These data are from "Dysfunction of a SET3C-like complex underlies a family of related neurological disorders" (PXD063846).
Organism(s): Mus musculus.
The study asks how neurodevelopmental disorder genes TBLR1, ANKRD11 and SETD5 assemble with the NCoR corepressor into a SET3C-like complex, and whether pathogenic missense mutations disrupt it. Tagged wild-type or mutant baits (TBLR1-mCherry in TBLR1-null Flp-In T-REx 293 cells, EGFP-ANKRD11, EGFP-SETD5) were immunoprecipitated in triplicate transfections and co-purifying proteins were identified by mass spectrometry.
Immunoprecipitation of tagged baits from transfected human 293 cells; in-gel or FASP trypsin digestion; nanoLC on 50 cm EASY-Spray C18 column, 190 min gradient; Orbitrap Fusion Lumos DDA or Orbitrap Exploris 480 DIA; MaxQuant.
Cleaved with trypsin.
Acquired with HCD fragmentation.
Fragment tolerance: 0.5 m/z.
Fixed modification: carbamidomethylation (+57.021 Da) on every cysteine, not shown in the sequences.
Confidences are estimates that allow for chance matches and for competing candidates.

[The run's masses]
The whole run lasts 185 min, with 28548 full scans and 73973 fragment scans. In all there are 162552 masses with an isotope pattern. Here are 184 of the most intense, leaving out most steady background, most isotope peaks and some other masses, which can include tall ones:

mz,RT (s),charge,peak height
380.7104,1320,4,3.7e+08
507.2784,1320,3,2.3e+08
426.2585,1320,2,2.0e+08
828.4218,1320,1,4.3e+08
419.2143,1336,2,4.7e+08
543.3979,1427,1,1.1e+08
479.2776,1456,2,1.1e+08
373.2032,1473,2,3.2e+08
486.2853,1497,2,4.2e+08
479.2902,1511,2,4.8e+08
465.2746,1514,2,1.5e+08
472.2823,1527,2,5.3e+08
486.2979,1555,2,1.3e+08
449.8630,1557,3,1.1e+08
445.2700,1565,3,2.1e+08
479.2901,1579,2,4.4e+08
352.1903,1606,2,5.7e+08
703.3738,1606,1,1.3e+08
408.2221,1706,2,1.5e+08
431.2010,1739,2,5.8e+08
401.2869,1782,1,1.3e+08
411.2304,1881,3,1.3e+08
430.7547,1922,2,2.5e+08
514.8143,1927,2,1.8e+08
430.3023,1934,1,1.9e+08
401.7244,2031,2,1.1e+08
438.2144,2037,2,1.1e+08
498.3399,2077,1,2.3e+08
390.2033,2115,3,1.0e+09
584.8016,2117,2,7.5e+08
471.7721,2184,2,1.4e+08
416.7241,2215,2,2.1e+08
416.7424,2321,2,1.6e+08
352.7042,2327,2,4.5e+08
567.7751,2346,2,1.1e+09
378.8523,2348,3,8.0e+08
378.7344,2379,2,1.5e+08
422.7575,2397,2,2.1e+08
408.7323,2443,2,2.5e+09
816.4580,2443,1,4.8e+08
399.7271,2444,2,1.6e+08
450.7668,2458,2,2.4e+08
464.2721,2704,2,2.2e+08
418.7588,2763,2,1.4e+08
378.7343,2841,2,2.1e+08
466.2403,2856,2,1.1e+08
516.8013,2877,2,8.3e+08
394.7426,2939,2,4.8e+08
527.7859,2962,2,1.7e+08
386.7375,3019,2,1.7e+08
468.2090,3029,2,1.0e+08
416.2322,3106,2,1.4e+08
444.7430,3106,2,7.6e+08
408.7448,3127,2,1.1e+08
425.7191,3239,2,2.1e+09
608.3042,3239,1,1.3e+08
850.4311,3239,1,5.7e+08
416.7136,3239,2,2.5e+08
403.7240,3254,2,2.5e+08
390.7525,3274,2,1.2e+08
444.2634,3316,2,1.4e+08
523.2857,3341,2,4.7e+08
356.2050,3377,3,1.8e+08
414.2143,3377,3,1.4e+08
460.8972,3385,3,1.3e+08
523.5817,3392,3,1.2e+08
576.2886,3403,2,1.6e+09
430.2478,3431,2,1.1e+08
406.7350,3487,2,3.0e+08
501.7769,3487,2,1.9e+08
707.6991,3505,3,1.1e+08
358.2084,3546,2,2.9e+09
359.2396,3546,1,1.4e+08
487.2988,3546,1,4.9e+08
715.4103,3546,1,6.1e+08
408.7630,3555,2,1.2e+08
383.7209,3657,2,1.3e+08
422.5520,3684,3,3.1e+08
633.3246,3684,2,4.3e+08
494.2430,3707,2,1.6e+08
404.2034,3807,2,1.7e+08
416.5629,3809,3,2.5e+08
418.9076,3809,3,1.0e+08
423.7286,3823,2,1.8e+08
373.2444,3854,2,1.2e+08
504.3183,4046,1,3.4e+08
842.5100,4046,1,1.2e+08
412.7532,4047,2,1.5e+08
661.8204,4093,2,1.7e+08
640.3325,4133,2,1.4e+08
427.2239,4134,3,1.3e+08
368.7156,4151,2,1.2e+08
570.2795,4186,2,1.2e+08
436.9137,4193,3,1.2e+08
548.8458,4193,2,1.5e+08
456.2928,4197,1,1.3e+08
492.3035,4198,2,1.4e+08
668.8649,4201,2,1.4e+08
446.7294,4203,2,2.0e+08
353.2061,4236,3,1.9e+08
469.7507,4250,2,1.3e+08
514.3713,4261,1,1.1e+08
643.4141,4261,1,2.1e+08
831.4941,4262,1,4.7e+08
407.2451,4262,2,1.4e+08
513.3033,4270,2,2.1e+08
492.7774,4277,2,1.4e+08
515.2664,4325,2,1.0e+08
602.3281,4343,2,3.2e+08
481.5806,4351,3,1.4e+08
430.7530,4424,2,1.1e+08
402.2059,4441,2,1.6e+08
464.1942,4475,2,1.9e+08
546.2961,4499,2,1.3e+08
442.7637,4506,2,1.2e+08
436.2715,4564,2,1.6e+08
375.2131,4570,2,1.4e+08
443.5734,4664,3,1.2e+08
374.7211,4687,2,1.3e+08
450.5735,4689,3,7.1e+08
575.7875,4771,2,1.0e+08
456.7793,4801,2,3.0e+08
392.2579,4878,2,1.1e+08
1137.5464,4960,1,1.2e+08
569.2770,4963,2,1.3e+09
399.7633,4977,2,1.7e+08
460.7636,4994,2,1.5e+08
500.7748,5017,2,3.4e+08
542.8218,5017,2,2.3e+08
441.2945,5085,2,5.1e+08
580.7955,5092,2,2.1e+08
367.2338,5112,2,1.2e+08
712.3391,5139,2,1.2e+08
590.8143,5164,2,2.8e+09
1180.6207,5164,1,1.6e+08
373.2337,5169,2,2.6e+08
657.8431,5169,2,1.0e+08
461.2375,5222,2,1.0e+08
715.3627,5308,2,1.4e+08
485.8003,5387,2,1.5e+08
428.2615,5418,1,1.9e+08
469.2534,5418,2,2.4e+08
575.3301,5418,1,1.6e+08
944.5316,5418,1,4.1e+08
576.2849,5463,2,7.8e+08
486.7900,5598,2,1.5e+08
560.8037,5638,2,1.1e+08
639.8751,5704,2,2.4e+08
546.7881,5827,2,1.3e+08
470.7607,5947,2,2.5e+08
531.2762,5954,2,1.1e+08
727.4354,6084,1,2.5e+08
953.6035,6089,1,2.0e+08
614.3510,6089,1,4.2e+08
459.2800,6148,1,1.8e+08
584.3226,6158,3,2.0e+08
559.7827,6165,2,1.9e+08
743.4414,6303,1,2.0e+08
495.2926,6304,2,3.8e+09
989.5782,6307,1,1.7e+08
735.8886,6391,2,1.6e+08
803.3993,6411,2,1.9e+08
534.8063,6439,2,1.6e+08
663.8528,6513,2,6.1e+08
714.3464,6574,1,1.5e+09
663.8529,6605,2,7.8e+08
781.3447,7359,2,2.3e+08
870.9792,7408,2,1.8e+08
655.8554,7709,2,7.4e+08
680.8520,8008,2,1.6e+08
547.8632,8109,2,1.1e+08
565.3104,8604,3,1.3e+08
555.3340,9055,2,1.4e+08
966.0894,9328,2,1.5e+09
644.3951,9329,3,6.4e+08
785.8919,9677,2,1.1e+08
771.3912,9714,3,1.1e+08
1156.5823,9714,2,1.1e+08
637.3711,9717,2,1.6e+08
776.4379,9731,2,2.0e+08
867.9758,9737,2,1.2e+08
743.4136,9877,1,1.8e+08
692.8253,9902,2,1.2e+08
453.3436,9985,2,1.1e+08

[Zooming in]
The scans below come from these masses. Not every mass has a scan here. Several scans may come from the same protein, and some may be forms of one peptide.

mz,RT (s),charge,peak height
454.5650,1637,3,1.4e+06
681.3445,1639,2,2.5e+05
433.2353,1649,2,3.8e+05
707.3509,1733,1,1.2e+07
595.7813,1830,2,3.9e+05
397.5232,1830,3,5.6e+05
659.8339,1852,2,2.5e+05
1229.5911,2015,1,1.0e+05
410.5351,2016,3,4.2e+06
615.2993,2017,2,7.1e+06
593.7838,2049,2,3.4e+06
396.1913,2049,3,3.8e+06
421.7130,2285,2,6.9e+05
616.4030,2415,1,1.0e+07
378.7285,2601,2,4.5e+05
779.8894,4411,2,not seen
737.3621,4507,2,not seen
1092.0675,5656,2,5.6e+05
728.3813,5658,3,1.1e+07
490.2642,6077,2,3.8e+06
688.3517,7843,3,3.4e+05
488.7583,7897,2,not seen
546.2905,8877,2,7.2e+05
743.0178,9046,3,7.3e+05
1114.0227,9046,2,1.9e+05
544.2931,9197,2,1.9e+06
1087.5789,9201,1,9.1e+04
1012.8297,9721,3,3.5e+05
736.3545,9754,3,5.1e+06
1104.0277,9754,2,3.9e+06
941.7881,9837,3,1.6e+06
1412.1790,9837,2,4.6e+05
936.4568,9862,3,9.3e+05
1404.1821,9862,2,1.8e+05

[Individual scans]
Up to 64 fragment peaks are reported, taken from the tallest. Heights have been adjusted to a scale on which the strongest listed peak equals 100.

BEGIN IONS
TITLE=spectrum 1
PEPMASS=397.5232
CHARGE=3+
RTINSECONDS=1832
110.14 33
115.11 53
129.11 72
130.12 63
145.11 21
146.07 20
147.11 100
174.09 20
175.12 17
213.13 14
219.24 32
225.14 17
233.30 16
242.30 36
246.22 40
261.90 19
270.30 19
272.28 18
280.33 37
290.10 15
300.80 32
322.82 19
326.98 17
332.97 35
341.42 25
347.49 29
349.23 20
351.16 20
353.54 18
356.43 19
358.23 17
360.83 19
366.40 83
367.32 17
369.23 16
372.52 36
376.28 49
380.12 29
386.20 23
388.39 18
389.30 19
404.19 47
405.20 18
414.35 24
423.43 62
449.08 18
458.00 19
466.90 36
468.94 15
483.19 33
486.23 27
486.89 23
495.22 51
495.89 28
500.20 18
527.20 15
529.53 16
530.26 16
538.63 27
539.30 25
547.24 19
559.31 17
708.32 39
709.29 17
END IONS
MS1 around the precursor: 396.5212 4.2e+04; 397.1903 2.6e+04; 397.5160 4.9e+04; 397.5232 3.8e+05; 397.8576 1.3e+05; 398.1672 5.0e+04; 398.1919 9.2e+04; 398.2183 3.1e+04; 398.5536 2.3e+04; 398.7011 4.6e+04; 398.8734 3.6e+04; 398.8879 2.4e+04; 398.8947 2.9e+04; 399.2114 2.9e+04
Fragment assignments: {"y1": 147.11, "y1-H2O": 129.11, "y7^2+": 423.43, "b2": 115.11, "y9^2+": 495.22, "y4": 404.19, "y2": 246.22, "y6": 708.32, "y8^2+": 466.90, "b6^2+": 242.30, "immonium H": 110.14, "b6": 483.19, "y4-H2O": 386.20, "a3 or y3^2+": 174.09, "y6 iso1": 709.29}
Putative peptide: GGSGSHNW[Trp->Kynurenin]GTVK
Confidence: probable

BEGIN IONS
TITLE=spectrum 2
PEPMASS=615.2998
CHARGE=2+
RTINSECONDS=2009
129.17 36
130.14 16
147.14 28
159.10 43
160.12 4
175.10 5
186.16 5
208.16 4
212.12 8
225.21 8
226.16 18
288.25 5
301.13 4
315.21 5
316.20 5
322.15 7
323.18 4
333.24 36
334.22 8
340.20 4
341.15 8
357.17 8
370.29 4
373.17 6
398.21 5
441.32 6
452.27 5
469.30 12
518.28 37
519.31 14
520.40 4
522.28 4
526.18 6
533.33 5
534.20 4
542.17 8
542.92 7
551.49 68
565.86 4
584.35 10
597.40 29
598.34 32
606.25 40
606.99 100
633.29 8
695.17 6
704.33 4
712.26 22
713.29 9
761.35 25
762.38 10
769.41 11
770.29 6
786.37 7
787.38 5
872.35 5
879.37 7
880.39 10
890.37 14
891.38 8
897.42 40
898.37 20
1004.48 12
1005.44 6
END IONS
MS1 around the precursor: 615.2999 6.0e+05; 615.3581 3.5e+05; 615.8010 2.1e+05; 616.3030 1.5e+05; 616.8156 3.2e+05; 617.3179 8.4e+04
Fragment assignments: {"y10^2+": 551.49, "immonium W": 159.10, "p-H2O^2+": 606.25, "b9": 897.42, "y4": 518.28, "y2": 333.24, "y1-H2O": 129.17, "b6": 597.40, "y1": 147.14, "y7": 761.35, "b7": 712.26, "b9 iso1": 898.37, "b2": 226.16, "y4 iso1": 519.31, "y8": 890.37, "b4": 469.30, "y9": 1004.48, "b8": 769.41, "y7 iso1": 762.38, "b9-NH3": 880.39, "b7 iso1": 713.29, "y5": 633.29, "y8 iso1": 891.38, "b9-H2O": 879.37, "b3-H2O": 322.15, "b8 iso1": 770.29, "a4": 441.32, "b5": 526.18, "y9 iso1": 1005.44, "b4-NH3": 452.27, "y8-H2O": 872.35, "y2-NH3": 316.20, "y2-H2O": 315.21, "b3": 340.20, "b2-H2O": 208.16, "y6": 704.33}
Putative peptide: KPNEGADGQWK
Confidence: confident

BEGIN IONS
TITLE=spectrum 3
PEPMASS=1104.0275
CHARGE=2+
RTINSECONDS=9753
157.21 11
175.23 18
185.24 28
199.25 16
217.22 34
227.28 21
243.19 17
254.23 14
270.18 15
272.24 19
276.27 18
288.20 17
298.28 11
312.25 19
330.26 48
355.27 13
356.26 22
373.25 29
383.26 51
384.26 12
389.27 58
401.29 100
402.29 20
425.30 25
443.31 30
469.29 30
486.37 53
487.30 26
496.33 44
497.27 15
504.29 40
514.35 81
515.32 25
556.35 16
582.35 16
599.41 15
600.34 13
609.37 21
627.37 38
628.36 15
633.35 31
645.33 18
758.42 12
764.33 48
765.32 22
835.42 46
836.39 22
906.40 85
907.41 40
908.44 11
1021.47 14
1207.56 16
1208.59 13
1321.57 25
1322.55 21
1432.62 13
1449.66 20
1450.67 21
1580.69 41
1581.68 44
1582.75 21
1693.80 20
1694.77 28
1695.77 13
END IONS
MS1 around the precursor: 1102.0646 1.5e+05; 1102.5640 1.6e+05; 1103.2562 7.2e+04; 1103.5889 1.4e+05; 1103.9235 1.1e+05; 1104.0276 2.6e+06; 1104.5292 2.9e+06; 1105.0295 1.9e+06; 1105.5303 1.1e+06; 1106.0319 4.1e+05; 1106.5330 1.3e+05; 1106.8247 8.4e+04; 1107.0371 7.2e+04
Fragment assignments: {"b4": 401.29, "y8": 906.40, "b5": 514.35, "y3": 389.27, "a5 or y4-H2O": 486.37, "b4-H2O": 383.26, "y6": 764.33, "y7": 835.42, "y13 iso1": 1581.68, "b5-H2O": 496.33, "y13": 1580.69, "y4": 504.29, "y8 iso1": 907.41, "b6": 627.37, "y5": 633.35, "a4": 373.25, "b2": 185.24, "y11": 1321.57, "b5 iso1": 515.32, "y6 iso1": 765.32, "y7 iso1": 836.39, "y12 iso1": 1450.67, "b6-H2O": 609.37, "y11 iso1": 1322.55, "y12": 1449.66, "y14": 1693.80, "b4 iso1": 402.29, "b3": 272.24, "y2": 276.27, "y1": 175.23, "y10": 1207.56, "b6 iso1": 628.36, "a6": 599.41, "b5-H2O iso1": 497.27, "b3-H2O": 254.23, "y9": 1021.47, "y10 iso1": 1208.59, "y12-NH3": 1432.62, "b7": 758.42, "b4-H2O iso1": 384.26, "a2 or y1-H2O": 157.21}
Putative peptide: LASEILMQNWDAAMEDLTR
Confidence: confident

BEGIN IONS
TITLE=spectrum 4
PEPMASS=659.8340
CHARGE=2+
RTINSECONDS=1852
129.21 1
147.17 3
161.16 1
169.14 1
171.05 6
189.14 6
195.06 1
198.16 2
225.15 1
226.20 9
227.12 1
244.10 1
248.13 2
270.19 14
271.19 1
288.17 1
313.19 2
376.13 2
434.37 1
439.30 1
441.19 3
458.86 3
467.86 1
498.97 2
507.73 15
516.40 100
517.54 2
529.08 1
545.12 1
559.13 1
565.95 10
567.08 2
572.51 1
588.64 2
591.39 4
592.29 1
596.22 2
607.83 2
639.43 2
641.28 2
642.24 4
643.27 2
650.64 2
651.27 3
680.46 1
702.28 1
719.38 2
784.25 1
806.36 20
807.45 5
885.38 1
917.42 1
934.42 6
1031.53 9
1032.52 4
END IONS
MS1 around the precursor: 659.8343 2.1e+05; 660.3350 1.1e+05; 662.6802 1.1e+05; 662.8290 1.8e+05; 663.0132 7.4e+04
Fragment assignments: {"y9^2+": 516.40, "y7": 806.36, "y9-H2O^2+ or y9-NH3^2+": 507.73, "b3-H2O": 270.19, "y10^2+": 565.95, "y9": 1031.53, "b2": 189.14, "b2-H2O": 171.05, "y8": 934.42, "y7 iso1": 807.45, "y5": 591.39, "y9 iso1": 1032.52, "y8-H2O^2+": 458.86, "y1": 147.17, "y6": 719.38, "y2": 248.13, "y5 iso1": 592.29}
Putative peptide: STVPQSQSQQTK
Confidence: confident

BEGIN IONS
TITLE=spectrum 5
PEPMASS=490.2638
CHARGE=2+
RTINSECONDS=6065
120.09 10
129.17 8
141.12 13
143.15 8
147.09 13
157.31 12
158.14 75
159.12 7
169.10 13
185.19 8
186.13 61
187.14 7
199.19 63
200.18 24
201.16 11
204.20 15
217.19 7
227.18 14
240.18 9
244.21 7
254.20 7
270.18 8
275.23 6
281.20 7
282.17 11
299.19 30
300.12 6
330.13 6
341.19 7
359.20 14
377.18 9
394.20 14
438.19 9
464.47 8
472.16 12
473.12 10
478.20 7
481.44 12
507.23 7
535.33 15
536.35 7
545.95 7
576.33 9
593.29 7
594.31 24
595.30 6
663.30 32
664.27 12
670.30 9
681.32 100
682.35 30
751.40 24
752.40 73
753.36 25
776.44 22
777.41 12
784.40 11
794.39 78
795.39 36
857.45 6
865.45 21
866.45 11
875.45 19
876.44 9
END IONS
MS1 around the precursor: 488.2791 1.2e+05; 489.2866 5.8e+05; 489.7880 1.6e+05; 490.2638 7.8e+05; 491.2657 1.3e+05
Fragment assignments: {"y6": 681.32, "y7": 794.39, "a2": 158.14, "b2 or y2-H2O": 186.13, "y7 iso1": 795.39, "y6 iso1": 682.35, "b3": 299.19, "y5": 594.31, "b7 or y7-H2O": 776.44, "y8": 865.45, "y2": 204.20, "y3": 394.20, "b2-NH3": 169.10, "y1": 147.09, "p-H2O^2+": 481.44, "b3-NH3": 282.17, "y8 iso1": 866.45, "y3-NH3": 377.18, "y5-H2O": 576.33, "y1-H2O": 129.17, "y6^2+": 341.19, "b3-H2O": 281.20, "y4": 507.23, "y4^2+": 254.20, "y5 iso1": 595.30}
Putative peptide: NALSSLW[Trp->Kynurenin]GK
Confidence: probable

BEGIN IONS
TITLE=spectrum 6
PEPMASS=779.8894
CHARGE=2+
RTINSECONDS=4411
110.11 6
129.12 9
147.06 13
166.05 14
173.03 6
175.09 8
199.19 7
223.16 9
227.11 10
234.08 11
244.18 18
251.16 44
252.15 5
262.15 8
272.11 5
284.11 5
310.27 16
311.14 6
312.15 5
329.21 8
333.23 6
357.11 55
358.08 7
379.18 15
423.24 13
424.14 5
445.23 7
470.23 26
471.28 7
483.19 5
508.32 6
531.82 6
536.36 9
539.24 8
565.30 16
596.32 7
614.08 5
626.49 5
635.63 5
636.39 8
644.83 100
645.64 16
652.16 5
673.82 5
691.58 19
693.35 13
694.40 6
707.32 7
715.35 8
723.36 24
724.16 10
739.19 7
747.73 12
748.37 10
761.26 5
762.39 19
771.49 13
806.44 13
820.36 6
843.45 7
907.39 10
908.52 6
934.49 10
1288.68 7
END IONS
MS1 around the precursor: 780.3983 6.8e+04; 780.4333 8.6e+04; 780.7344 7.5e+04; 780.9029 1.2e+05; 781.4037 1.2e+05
Fragment assignments: {"b2": 251.16, "y12^2+": 723.36, "y2-H2O": 244.18, "b3": 379.18, "y1": 147.06, "y8": 907.39, "y1-H2O": 129.12, "a2": 223.16, "b4": 539.24, "y2": 262.15, "y6": 707.32, "b6": 739.19, "y7": 820.36, "immonium H": 110.11, "y3": 333.23, "y8 iso1": 908.52, "b5": 652.16}
Putative peptide: IHQCISINM[Oxidation]LADK
Confidence: confident

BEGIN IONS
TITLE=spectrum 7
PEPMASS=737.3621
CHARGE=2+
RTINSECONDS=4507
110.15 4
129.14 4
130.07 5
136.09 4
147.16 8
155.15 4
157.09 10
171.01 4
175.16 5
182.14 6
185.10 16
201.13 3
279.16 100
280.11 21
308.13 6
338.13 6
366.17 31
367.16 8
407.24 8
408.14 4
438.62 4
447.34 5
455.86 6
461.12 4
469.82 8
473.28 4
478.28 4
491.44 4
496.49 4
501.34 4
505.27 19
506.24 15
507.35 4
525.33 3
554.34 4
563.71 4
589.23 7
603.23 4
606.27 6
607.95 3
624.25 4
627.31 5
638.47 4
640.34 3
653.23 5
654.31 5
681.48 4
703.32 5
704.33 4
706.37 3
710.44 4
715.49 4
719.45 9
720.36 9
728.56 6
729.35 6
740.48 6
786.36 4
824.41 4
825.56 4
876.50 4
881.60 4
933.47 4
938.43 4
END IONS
Fragment assignments: {"y2": 279.16, "y3": 366.17, "b10^2+": 505.27, "y3 iso1": 367.16, "b4": 407.24, "y1": 182.14, "b3": 308.13, "immonium Y": 136.09, "a5": 478.28, "b9": 938.43, "b8": 824.41, "b7": 710.44, "immonium H": 110.15}
Putative peptide: LGHVVM[Oxidation]GNNAVSPY
Confidence: confident

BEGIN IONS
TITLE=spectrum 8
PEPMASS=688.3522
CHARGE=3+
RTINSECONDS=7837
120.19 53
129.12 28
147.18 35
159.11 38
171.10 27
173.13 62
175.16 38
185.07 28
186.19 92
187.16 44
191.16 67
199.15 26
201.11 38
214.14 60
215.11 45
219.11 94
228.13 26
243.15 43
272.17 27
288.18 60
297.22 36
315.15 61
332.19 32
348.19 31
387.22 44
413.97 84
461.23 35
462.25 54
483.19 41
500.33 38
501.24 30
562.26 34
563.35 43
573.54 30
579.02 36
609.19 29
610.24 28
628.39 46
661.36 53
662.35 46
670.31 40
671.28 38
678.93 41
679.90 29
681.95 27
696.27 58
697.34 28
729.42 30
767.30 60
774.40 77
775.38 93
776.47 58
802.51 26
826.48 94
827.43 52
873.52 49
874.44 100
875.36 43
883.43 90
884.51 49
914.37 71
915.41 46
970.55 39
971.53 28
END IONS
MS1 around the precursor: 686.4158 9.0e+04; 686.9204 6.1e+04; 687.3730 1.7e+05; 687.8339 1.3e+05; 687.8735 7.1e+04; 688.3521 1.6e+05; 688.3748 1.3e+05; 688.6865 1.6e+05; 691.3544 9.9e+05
Fragment assignments: nothing assigned
Putative peptide: unknown

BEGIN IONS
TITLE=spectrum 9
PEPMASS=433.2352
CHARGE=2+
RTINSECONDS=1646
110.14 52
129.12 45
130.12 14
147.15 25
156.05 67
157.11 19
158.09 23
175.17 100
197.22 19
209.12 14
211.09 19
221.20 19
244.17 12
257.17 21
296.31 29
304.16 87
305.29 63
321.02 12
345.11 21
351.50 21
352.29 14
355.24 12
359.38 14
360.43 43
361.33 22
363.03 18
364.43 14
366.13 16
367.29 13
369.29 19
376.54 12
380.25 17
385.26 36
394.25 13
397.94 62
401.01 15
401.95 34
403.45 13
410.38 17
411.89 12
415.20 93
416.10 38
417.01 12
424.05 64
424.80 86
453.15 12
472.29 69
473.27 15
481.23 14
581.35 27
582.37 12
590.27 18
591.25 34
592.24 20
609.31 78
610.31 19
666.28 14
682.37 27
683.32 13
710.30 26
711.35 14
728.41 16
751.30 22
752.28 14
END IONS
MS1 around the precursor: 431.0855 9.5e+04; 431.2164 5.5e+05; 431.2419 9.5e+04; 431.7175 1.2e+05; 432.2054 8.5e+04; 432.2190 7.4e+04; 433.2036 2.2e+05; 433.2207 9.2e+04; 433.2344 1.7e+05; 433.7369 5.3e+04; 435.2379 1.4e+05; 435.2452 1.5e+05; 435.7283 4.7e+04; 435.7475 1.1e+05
Fragment assignments: {"y1": 175.17, "y5": 609.31, "y4": 472.29, "p-H2O^2+": 424.05, "y7^2+": 397.94, "immonium H": 110.14, "b2": 129.12, "y3": 385.26, "y1-NH3": 158.09, "b3": 257.17, "y6^2+": 369.29, "y5 iso1": 610.31, "y4 iso1": 473.27, "b5": 481.23, "b4": 394.25}
Putative peptide: AGQHSPLR
Confidence: confident

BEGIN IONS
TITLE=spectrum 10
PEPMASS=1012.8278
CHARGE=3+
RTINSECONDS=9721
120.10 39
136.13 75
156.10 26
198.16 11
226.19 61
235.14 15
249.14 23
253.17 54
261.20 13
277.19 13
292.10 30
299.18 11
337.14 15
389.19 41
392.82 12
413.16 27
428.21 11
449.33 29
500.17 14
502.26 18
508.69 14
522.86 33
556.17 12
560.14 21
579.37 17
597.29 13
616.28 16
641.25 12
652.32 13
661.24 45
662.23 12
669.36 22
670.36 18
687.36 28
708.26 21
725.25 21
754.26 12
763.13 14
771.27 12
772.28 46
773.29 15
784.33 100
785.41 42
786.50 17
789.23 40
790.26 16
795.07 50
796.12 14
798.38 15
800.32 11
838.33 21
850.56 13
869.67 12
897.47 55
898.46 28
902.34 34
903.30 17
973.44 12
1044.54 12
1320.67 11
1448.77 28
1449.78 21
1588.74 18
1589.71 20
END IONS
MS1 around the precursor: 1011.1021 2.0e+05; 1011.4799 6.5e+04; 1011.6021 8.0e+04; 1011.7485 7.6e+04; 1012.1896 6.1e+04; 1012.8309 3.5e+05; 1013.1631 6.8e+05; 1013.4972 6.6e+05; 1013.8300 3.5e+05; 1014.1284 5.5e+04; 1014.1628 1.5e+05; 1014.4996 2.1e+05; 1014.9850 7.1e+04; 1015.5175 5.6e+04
Fragment assignments: {"b7": 784.33, "immonium Y": 136.13, "b8": 897.47, "y2": 253.17, "y13^2+": 795.07, "y6-NH3": 772.28, "y5": 661.24, "b7 iso1": 785.41, "y6": 789.23, "immonium F": 120.10, "y7": 902.34, "b9^2+": 522.86, "b8^2+": 449.33, "b12": 1448.77, "b8 iso1": 898.46, "y3": 413.16, "y1": 156.10, "b6": 669.36, "y4": 560.14, "b12^2+": 725.25, "b12 iso1": 1449.78, "y13 iso1": 1589.71, "y13": 1588.74, "b10^2+": 579.37, "y7 iso1": 903.30, "y6 iso1": 790.26, "y6-NH3 iso1": 773.29, "y2-H2O": 235.14, "b6-NH3": 652.32, "b9": 1044.54, "y5 iso1": 662.23, "y6-H2O": 771.27, "b5": 556.17, "b7^2+": 392.82, "y8": 973.44, "b11": 1320.67}
Putative peptide: GRDNIIDLFLYQPQYLNAIQTM[Oxidation]CPH
Confidence: confident

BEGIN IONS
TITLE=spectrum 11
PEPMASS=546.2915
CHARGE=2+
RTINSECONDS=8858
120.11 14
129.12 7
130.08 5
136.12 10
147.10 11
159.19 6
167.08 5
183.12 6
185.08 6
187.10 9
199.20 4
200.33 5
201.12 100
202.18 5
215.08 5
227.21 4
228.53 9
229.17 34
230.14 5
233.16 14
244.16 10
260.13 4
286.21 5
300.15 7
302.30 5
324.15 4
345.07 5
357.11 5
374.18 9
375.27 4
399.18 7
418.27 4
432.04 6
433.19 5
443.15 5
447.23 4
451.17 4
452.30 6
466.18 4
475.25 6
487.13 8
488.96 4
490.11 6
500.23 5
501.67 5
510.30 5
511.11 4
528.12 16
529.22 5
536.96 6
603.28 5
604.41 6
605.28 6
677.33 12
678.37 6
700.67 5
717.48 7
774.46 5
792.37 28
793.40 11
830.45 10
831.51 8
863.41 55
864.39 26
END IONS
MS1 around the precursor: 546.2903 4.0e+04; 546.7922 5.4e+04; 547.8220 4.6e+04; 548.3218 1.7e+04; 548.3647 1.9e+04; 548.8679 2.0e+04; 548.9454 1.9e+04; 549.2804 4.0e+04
Fragment assignments: {"a2": 201.12, "y7": 863.41, "b2": 229.17, "y6": 792.37, "y7 iso1": 864.39, "y5": 677.33, "y1": 147.10, "y6 iso1": 793.40, "y4^2+": 244.16, "y3": 374.18, "y4": 487.13, "b3": 300.15, "y1-H2O": 129.12, "y5 iso1": 678.37, "b5": 605.28, "y6-H2O": 774.46, "y2": 260.13}
Putative peptide: DLADW[Trp->Kynurenin]LNIK
Confidence: probable

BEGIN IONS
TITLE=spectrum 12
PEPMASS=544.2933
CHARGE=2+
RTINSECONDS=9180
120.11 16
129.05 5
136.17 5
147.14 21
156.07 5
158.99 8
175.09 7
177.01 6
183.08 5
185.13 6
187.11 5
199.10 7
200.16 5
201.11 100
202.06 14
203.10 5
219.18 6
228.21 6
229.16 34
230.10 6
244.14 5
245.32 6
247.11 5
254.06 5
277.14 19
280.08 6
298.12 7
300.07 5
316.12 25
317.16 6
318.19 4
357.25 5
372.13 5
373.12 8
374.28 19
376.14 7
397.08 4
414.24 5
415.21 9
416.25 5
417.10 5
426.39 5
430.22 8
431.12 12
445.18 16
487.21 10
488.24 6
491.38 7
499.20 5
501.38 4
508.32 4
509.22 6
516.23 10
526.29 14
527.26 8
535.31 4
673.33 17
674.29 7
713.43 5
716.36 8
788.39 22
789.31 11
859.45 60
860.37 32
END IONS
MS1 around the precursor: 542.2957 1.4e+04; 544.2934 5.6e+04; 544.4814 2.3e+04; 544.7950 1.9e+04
Against scan 11, the neutral mass is about 4.00 Da lighter. The peaks in common include scan 11's b2, b3, y1, y3 and y4^2+. Moved by the same mass: that scan's y5 to 673.33, y6 to 788.39, y7 to 859.45.
Fragment assignments: {"a2": 201.11, "y7": 859.45, "b2": 229.16, "y7 iso1": 860.37, "y6": 788.39, "y1": 147.14, "y3": 374.28, "y5": 673.33, "y6 iso1": 789.31, "y4 or y8^2+": 487.21, "b4": 415.21, "immonium W": 158.99, "y7^2+": 430.22, "y5 iso1": 674.29, "b3": 300.07, "y4^2+": 244.14, "y3-NH3": 357.25, "b4-H2O": 397.08, "p-H2O^2+": 535.31}
Putative peptide: DLADWLNIK
Confidence: confident

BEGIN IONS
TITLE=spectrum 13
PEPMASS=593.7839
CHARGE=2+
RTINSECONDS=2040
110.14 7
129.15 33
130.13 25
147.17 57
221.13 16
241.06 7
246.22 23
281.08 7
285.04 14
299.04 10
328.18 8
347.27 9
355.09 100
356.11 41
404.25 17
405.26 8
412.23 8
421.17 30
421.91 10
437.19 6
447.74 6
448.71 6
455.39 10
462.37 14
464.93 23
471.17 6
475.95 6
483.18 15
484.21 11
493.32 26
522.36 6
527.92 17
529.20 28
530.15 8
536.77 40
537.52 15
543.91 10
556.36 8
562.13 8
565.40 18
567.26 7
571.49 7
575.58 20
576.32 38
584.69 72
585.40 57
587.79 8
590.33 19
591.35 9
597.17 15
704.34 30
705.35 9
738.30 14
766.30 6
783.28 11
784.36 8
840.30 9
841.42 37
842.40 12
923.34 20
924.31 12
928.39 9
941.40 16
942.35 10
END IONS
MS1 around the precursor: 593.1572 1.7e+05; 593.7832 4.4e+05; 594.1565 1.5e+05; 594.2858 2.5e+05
Compared with scan 1, this peptide measures about 3.99 Da lighter. The peaks in common include scan 1's b6, y1, y2 and y4. Moved by the same mass, divided by the ion's charge: scan 1's y6 to 704.34, y8^2+ to 464.93, y9^2+ to 493.32.
Fragment assignments: {"p-H2O^2+": 584.69, "y1": 147.17, "y10^2+": 536.77, "y7": 841.42, "y1-H2O": 129.15, "y6": 704.34, "y7^2+ or b9^2+": 421.17, "y9^2+": 493.32, "y2": 246.22, "y8^2+": 464.93, "b10-H2O": 923.34, "y5": 590.33, "y11^2+": 565.40, "y4": 404.25, "b10": 941.40, "b7": 597.17, "b6": 483.18, "y7 iso1": 842.40, "b8": 783.28, "b10 iso1": 942.35, "y3": 347.27, "y5 iso1": 591.35, "b9": 840.30, "y6 iso1": 705.35, "y8": 928.39, "b5-H2O": 328.18, "b4-H2O": 241.06, "immonium H": 110.14, "b8-NH3": 766.30, "b10^2+": 471.17}
Putative peptide: GGSGSHNWGTVK
Confidence: confident

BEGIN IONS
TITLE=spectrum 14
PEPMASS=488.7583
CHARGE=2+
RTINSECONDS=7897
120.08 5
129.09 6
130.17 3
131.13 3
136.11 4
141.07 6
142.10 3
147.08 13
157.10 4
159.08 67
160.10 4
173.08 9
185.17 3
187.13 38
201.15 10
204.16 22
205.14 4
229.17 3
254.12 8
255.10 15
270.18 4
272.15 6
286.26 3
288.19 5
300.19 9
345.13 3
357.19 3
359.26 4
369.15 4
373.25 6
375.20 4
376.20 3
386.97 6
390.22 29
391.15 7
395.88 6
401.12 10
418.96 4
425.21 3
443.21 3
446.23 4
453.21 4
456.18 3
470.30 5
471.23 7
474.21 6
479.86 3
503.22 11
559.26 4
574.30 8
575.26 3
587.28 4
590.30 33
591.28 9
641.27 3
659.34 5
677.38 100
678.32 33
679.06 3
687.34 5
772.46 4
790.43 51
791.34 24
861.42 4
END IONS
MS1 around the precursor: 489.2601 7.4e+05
Fragment assignments: {"y6": 677.38, "y7": 790.43, "b2": 187.13, "y5": 590.30, "y6 iso1": 678.32, "y3": 390.22, "y7 iso1": 791.34, "y2": 204.16, "y1": 147.08, "y4": 503.22, "y5 iso1": 591.28, "b3": 300.19, "y3 iso1": 391.15, "a3": 272.15, "y1-H2O": 129.09, "y3-NH3": 373.25, "b5": 474.21, "y6-H2O": 659.34, "y8": 861.42, "a6": 559.26, "b6": 587.28, "a5": 446.23, "b4-H2O": 369.15, "y7-H2O": 772.46, "b5-H2O": 456.18}
Putative peptide: N[Deamidated]ALSSLWGK
Confidence: confident

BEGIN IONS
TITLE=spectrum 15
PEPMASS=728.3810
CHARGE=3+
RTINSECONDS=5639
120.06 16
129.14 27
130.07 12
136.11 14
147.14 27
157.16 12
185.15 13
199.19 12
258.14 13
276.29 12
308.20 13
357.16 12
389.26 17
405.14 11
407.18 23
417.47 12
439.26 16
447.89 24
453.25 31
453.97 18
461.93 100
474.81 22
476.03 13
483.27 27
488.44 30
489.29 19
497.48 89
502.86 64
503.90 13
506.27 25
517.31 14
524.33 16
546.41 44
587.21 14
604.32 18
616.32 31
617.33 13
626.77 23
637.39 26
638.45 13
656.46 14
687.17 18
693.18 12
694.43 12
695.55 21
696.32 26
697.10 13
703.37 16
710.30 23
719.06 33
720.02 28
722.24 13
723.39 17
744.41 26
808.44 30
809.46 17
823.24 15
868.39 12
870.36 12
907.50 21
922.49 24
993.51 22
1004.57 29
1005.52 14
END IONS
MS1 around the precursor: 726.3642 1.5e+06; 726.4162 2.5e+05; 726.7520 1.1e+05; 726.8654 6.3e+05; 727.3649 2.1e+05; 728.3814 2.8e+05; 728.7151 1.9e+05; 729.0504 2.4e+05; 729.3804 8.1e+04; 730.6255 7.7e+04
Fragment assignments: {"b9^2+": 461.93, "b10^2+": 497.48, "y8^2+": 502.86, "y9^2+": 546.41, "y5": 616.32, "y4 or b10-H2O^2+": 488.44, "b8": 808.44, "y8": 1004.57, "y1": 147.14, "y1-H2O": 129.14, "b6": 637.39, "y6": 744.41, "b5": 506.27, "b9": 922.49, "b4": 407.18, "b10": 993.51, "y7": 907.50, "y3": 389.26, "b8 iso1": 809.46, "y8 iso1": 1005.52, "immonium Y": 136.11, "b6 iso1": 638.45, "b3": 308.20, "y5 iso1": 617.33, "y2-H2O": 258.14, "b7": 694.43, "y2": 276.29}
Putative peptide: LGHVVMGNNAVSPYQQVIEK
Confidence: confident

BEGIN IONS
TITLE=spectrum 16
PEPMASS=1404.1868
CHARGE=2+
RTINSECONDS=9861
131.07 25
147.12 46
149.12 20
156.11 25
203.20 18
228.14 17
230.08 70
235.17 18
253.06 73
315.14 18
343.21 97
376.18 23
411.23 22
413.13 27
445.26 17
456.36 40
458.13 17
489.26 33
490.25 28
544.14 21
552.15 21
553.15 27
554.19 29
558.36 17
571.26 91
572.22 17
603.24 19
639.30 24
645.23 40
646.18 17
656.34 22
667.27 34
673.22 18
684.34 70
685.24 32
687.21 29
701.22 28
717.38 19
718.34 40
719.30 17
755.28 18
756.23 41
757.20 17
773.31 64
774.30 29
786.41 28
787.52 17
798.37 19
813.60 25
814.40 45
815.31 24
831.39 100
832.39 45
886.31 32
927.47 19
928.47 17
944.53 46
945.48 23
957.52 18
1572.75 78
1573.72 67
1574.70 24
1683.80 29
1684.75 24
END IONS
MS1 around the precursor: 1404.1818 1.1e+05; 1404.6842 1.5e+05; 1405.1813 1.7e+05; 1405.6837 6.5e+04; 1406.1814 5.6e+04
Compared with scan 10, the neutral mass is about 229.10 Da lighter. The peaks in common include that scan's y1, y2 and y3.
Fragment assignments: {"b7": 831.39, "b3": 343.21, "b5": 571.26, "y13": 1572.75, "y2": 253.06, "b6": 684.34, "b2": 230.08, "y13 iso1": 1573.72, "y6": 773.31, "b8": 944.53, "b7-NH3": 814.40, "b7 iso1": 832.39, "b4": 456.36, "y5": 645.23, "b6-NH3": 667.27, "y7": 886.31, "b6 iso1": 685.24, "b5-NH3": 554.19, "y6 iso1": 774.30, "y14-NH3": 1683.80, "b5-H2O": 553.15, "y3": 413.13, "y1": 156.11, "y14-NH3 iso1": 1684.75, "b7-NH3 iso1": 815.31, "b8 iso1": 945.48, "a6": 656.34, "y4": 544.14, "b8-NH3": 927.47, "y8": 957.52, "a3": 315.14, "y6-H2O": 755.28, "y2-H2O": 235.17, "b5 iso1": 572.22, "y5 iso1": 646.18}
Putative peptide: DNIIDLFLYQPQYLNAIQTMCPH
Confidence: confident

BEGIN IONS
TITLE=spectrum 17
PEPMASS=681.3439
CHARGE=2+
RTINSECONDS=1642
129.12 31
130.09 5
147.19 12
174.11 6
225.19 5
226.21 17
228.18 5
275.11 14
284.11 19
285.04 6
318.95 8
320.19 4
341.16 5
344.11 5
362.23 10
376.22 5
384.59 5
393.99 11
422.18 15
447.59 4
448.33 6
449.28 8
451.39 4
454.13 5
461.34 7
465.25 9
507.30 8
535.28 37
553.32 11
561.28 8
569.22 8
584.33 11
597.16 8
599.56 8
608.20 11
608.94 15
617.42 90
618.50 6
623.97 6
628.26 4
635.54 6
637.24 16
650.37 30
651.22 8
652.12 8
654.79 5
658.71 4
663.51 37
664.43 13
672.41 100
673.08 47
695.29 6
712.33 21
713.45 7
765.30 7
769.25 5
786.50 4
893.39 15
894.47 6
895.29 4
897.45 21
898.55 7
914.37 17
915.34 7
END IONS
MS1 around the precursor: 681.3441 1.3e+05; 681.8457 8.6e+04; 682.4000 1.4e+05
Compared with scan 2, the neutral mass is about 132.09 Da heavier. The peaks in common include scan 2's b2, b6, b7, b8, b9 and y1. Shifted by that mass, divided by the ion's charge: scan 2's y2 to 465.25 (y3 here), y4 to 650.37 (y5 here), y5 to 765.30 (y6 here), y7 to 893.39 (y8 here), y10^2+ to 617.42 (y11^2+ here).
Fragment assignments: {"p-H2O^2+": 672.41, "y11^2+": 617.42, "y1-H2O": 129.12, "y5": 650.37, "b7": 712.33, "b9": 897.45, "b2": 226.21, "y8": 893.39, "y2": 275.11, "y1": 147.19, "b11^2+ or y11-H2O^2+": 608.20, "y3": 465.25, "b6": 597.16, "y5 iso1": 651.22, "b9 iso1": 898.55, "y6": 765.30, "b7 iso1": 713.45, "b7-NH3": 695.29, "y8 iso1": 894.47, "y3-NH3": 448.33, "b8": 769.25}
Putative peptide: KPNEGADGQW[Trp->Kynurenin]KK
Confidence: probable

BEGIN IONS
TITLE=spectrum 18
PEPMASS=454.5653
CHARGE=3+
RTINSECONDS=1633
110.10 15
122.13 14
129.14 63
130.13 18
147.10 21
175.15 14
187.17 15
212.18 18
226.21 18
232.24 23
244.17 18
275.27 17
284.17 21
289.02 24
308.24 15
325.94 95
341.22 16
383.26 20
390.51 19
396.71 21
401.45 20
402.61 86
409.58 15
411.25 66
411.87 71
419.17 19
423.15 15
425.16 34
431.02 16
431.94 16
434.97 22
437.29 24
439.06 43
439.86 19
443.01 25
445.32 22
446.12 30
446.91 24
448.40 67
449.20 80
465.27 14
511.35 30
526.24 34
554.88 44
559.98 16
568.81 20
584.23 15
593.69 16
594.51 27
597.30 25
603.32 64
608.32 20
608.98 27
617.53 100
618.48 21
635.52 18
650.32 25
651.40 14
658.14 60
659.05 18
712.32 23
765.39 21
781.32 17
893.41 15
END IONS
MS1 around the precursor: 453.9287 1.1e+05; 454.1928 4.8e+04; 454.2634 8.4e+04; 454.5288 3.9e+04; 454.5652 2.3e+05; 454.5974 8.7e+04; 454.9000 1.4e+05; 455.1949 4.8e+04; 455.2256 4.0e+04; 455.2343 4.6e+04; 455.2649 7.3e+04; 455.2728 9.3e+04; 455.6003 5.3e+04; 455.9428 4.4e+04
The same neutral mass as scan 17, at another charge and at about the same time. The peaks in common include that scan's b7, y1, y2, y3, y5, y6, y8 and y11^2+.
Fragment assignments: {"y11^2+": 617.53, "y5^2+": 325.94, "b9^2+": 449.20, "y11^3+": 411.87, "y1-H2O": 129.14, "b5": 526.24, "y5": 650.32, "b6": 597.30, "b7": 712.32, "y1": 147.10, "y6": 765.39, "y10^2+": 568.81, "b11^2+ or y11-H2O^2+": 608.32, "y6^2+": 383.26, "y7^2+": 419.17, "b2": 226.21, "y2": 275.27, "y8": 893.41, "y3": 465.27}
Putative peptide: KPNEGADGQW[Trp->Kynurenin]KK
Confidence: probable

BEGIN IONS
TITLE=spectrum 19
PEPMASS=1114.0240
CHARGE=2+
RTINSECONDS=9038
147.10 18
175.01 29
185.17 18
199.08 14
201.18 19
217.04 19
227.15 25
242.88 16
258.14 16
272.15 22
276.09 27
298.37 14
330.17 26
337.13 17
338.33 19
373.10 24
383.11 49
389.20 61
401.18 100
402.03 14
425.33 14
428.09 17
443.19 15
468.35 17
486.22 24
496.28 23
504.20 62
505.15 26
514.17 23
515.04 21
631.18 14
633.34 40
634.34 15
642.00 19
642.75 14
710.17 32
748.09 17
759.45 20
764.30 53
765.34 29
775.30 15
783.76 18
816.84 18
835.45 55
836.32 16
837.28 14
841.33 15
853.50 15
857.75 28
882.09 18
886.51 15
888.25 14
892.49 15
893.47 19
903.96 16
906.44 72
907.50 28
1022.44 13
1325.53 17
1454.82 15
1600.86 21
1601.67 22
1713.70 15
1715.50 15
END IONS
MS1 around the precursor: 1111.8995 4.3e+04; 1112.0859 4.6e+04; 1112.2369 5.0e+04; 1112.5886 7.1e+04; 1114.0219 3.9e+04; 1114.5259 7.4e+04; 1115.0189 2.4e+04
Compared with scan 3, this peptide measures about 19.99 Da heavier. Shared peaks include scan 3's y1, y2, y3, y4, y5, y6, y7 and y8. Shifted by that mass: that scan's y14 to 1713.70.
Fragment assignments: {"b4": 401.18, "y8": 906.44, "y4": 504.20, "y3": 389.20, "y7": 835.45, "y6": 764.30, "b4-H2O": 383.11, "y5": 633.34, "y6 iso1": 765.34, "y1": 175.01, "y8 iso1": 907.50, "y2": 276.09, "y4 iso1": 505.15, "a4": 373.10, "a5 or y4-H2O": 486.22, "b5-H2O": 496.28, "b5": 514.17, "b3": 272.15, "b2": 185.17, "y11": 1325.53, "y7 iso1": 836.32, "y2-H2O": 258.14, "y14": 1713.70, "y5 iso1": 634.34, "b4 iso1": 402.03, "y17^2+": 1022.44}
Putative peptide: LASEILM[Oxidation]QNW[Trp->Kynurenin]DAAMEDLTR
Confidence: probable

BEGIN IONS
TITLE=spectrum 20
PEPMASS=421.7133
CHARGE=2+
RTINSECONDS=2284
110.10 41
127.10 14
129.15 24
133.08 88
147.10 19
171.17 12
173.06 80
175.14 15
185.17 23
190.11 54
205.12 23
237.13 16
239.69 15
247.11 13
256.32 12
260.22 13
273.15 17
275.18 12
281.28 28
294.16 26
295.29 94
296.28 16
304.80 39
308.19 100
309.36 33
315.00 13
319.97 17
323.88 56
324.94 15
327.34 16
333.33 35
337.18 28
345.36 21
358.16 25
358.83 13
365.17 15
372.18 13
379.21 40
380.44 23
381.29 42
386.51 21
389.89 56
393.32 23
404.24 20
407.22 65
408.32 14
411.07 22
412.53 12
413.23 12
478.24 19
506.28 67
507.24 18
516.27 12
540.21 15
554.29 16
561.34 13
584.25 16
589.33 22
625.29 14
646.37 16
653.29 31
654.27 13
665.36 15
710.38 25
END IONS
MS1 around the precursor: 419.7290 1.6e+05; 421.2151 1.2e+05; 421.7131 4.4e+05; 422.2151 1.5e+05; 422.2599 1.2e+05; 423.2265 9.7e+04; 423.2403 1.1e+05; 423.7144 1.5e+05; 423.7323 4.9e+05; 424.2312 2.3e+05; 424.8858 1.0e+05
Relative to scan 7, the neutral mass is about 631.30 Da lighter. The peaks in common include scan 7's b3, b4 and b7.
Fragment assignments: {"b3": 308.19, "y1": 133.08, "b5": 506.28, "b4": 407.22, "y2": 190.11, "immonium H": 110.10, "b6": 653.29, "y3": 337.18, "b7": 710.38, "b5 iso1": 507.24, "y7^2+": 365.17, "b4 iso1": 408.32, "b6 iso1": 654.27, "b2": 171.17}
Putative peptide: LGHVVM[Oxidation]GN
Confidence: confident

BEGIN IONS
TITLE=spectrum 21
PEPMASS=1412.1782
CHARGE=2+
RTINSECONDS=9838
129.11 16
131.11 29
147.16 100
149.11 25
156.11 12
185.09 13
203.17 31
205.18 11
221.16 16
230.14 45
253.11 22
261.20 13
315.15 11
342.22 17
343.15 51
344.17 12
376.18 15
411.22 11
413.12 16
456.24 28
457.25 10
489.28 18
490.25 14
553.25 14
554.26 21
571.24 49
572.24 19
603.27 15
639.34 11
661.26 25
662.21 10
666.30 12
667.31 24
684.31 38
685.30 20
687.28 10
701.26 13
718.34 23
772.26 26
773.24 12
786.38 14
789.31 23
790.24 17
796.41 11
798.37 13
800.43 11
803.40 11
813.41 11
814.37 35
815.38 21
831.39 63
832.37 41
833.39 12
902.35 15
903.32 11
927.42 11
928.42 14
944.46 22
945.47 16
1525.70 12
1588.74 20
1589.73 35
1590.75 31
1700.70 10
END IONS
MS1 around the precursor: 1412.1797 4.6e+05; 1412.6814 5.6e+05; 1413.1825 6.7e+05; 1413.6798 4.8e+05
Compared with scan 16, the neutral mass is about 15.98 Da heavier. Shared peaks include that scan's b4, b5, b6, b7, b8, y1, y2 and y3. Moved by the same mass: that scan's y5 to 661.26, y6 to 789.31, y7 to 902.35, y13 to 1588.74.
Fragment assignments: {"b7": 831.39, "b3": 343.15, "b5": 571.24, "b2": 230.14, "b7 iso1": 832.37, "b6": 684.31, "b7-NH3": 814.37, "b4": 456.24, "y6-NH3": 772.26, "y5": 661.26, "b6-NH3": 667.31, "y6": 789.31, "y2": 253.11, "b8": 944.46, "b5-NH3": 554.26, "b7-NH3 iso1": 815.38, "b6 iso1": 685.30, "y13": 1588.74, "b5 iso1": 572.24, "b8 iso1": 945.47, "y3": 413.12, "y7": 902.35, "b5-H2O": 553.25, "y1": 156.11, "y6-NH3 iso1": 773.24, "b6-H2O": 666.30, "b7-H2O": 813.41, "a7": 803.40, "a3": 315.15, "b8-NH3": 927.42, "y5 iso1": 662.21, "b4 iso1": 457.25}
Putative peptide: DNIIDLFLYQPQYLNAIQTM[Oxidation]CPH
Confidence: confident

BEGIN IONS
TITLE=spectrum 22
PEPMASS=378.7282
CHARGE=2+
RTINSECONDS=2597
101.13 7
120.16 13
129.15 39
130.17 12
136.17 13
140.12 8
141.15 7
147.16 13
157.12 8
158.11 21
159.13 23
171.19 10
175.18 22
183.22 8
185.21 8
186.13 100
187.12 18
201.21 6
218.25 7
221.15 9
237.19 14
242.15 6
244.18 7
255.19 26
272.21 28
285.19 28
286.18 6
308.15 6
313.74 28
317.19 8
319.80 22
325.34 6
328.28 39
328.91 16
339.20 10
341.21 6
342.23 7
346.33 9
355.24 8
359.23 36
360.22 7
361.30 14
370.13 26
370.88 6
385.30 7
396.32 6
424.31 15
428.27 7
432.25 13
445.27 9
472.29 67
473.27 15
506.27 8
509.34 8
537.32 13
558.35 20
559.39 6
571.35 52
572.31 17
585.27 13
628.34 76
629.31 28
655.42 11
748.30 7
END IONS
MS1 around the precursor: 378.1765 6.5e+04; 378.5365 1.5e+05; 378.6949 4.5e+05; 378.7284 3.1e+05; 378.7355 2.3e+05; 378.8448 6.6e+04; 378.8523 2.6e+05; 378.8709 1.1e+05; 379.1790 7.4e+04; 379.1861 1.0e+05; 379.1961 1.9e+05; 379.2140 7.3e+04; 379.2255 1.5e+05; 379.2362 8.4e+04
Fragment assignments: {"b2": 186.13, "y6": 628.34, "y5": 571.35, "y2": 272.21, "y6 iso1": 629.31, "y2-NH3": 255.19, "y1": 175.18, "a2 or y1-NH3": 158.11, "y5 iso1": 572.31, "y1-H2O": 157.12, "b4": 428.27, "a1": 101.13}
Putative peptide: KGKNGPR
Confidence: confident

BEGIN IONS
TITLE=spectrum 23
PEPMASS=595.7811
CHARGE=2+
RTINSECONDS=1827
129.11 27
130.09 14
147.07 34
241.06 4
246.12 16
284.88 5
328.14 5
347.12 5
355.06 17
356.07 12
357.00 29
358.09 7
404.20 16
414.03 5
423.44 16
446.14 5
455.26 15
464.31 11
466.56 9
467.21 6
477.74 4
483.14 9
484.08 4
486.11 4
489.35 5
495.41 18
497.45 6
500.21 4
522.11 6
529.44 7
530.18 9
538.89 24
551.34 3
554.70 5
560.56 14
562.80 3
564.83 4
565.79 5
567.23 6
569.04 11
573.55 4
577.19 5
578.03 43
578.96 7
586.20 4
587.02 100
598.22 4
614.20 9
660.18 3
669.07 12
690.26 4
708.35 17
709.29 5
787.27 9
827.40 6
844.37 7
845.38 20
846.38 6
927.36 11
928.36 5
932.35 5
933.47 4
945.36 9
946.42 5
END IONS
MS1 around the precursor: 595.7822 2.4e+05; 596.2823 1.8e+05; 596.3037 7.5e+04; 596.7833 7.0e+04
The same neutral mass as scan 1, in a different charge state and at about the same time. The peaks in common include scan 1's b6, y1, y2, y4, y6, y7^2+ and y9^2+.
Fragment assignments: {"p-H2O^2+": 587.02, "y1": 147.07, "y1-H2O": 129.11, "y10^2+": 538.89, "y7": 845.38, "y9^2+": 495.41, "y6": 708.35, "y7^2+": 423.44, "y4": 404.20, "y2": 246.12, "b10-H2O": 927.36, "b10": 945.36, "b6": 483.14, "b8": 787.27, "b9": 844.37, "y11^2+": 567.23, "y7 iso1": 846.38, "y3": 347.12, "y8": 932.35, "y5-NH3": 577.19, "y6 iso1": 709.29, "b10 iso1": 946.42, "b5-H2O": 328.14, "y6-H2O": 690.26, "b4-H2O": 241.06, "y8 iso1": 933.47, "b6 iso1": 484.08}
Putative peptide: GGSGSHNW[Trp->Kynurenin]GTVK
Confidence: probable

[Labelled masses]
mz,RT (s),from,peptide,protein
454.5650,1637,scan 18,KPNEGADGQW[Trp->Kynurenin]KK,Serbp1
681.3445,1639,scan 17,KPNEGADGQW[Trp->Kynurenin]KK,Serbp1
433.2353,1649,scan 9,AGQHSPLR,-
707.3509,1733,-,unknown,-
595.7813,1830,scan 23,GGSGSHNW[Trp->Kynurenin]GTVK,Serbp1
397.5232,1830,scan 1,GGSGSHNW[Trp->Kynurenin]GTVK,Serbp1
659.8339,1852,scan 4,STVPQSQSQQTK,-
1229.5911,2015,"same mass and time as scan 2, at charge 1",KPNEGADGQWK,Serbp1
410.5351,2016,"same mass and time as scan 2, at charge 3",KPNEGADGQWK,Serbp1
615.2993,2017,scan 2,KPNEGADGQWK,Serbp1
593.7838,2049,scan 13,GGSGSHNWGTVK,Serbp1
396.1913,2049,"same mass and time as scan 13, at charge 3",GGSGSHNWGTVK,Serbp1
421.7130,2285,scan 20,LGHVVM[Oxidation]GN,Eif3e
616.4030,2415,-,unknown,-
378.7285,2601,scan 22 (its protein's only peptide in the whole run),KGKNGPR,RIKEN cDNA 5430401F13 gene (E9Q328) (rests on one peptide)
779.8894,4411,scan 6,IHQCISINM[Oxidation]LADK,Eif3e
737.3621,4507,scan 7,LGHVVM[Oxidation]GNNAVSPY,Eif3e
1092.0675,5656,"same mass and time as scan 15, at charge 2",LGHVVMGNNAVSPYQQVIEK,Eif3e
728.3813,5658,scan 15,LGHVVMGNNAVSPYQQVIEK,Eif3e
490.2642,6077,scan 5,NALSSLW[Trp->Kynurenin]GK,Eif3e
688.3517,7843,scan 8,unknown,-
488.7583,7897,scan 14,N[Deamidated]ALSSLWGK,Eif3e
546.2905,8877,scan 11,DLADW[Trp->Kynurenin]LNIK,-
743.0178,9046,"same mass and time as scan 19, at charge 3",LASEILM[Oxidation]QNW[Trp->Kynurenin]DAAMEDLTR,Eif3e
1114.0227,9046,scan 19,LASEILM[Oxidation]QNW[Trp->Kynurenin]DAAMEDLTR,Eif3e
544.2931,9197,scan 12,DLADWLNIK,-
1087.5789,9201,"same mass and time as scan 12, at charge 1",DLADWLNIK,-
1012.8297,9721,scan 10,GRDNIIDLFLYQPQYLNAIQTM[Oxidation]CPH,Eif3e
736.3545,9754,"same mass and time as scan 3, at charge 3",LASEILMQNWDAAMEDLTR,Eif3e
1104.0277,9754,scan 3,LASEILMQNWDAAMEDLTR,Eif3e
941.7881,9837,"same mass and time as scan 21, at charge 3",DNIIDLFLYQPQYLNAIQTM[Oxidation]CPH,Eif3e
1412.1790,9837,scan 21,DNIIDLFLYQPQYLNAIQTM[Oxidation]CPH,Eif3e
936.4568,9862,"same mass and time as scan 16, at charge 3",DNIIDLFLYQPQYLNAIQTMCPH,Eif3e
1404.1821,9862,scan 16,DNIIDLFLYQPQYLNAIQTMCPH,Eif3e

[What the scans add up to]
- Scans 1, 2, 13, 17, 18 and 23: 3 peptides of SERPINE1 mRNA-binding protein 1 (Serbp1, Q9CY58). These scans cover residues 217-228 and 309-320 of its 407 residues.
- Scans 3, 5, 6, 7, 10, 14, 15, 16, 19, 20 and 21: 8 peptides of Eukaryotic translation initiation factor 3 subunit E (Eif3e, P60229). These scans cover residues 164-191, 228-252, 347-359 and 388-407 of its 445 residues.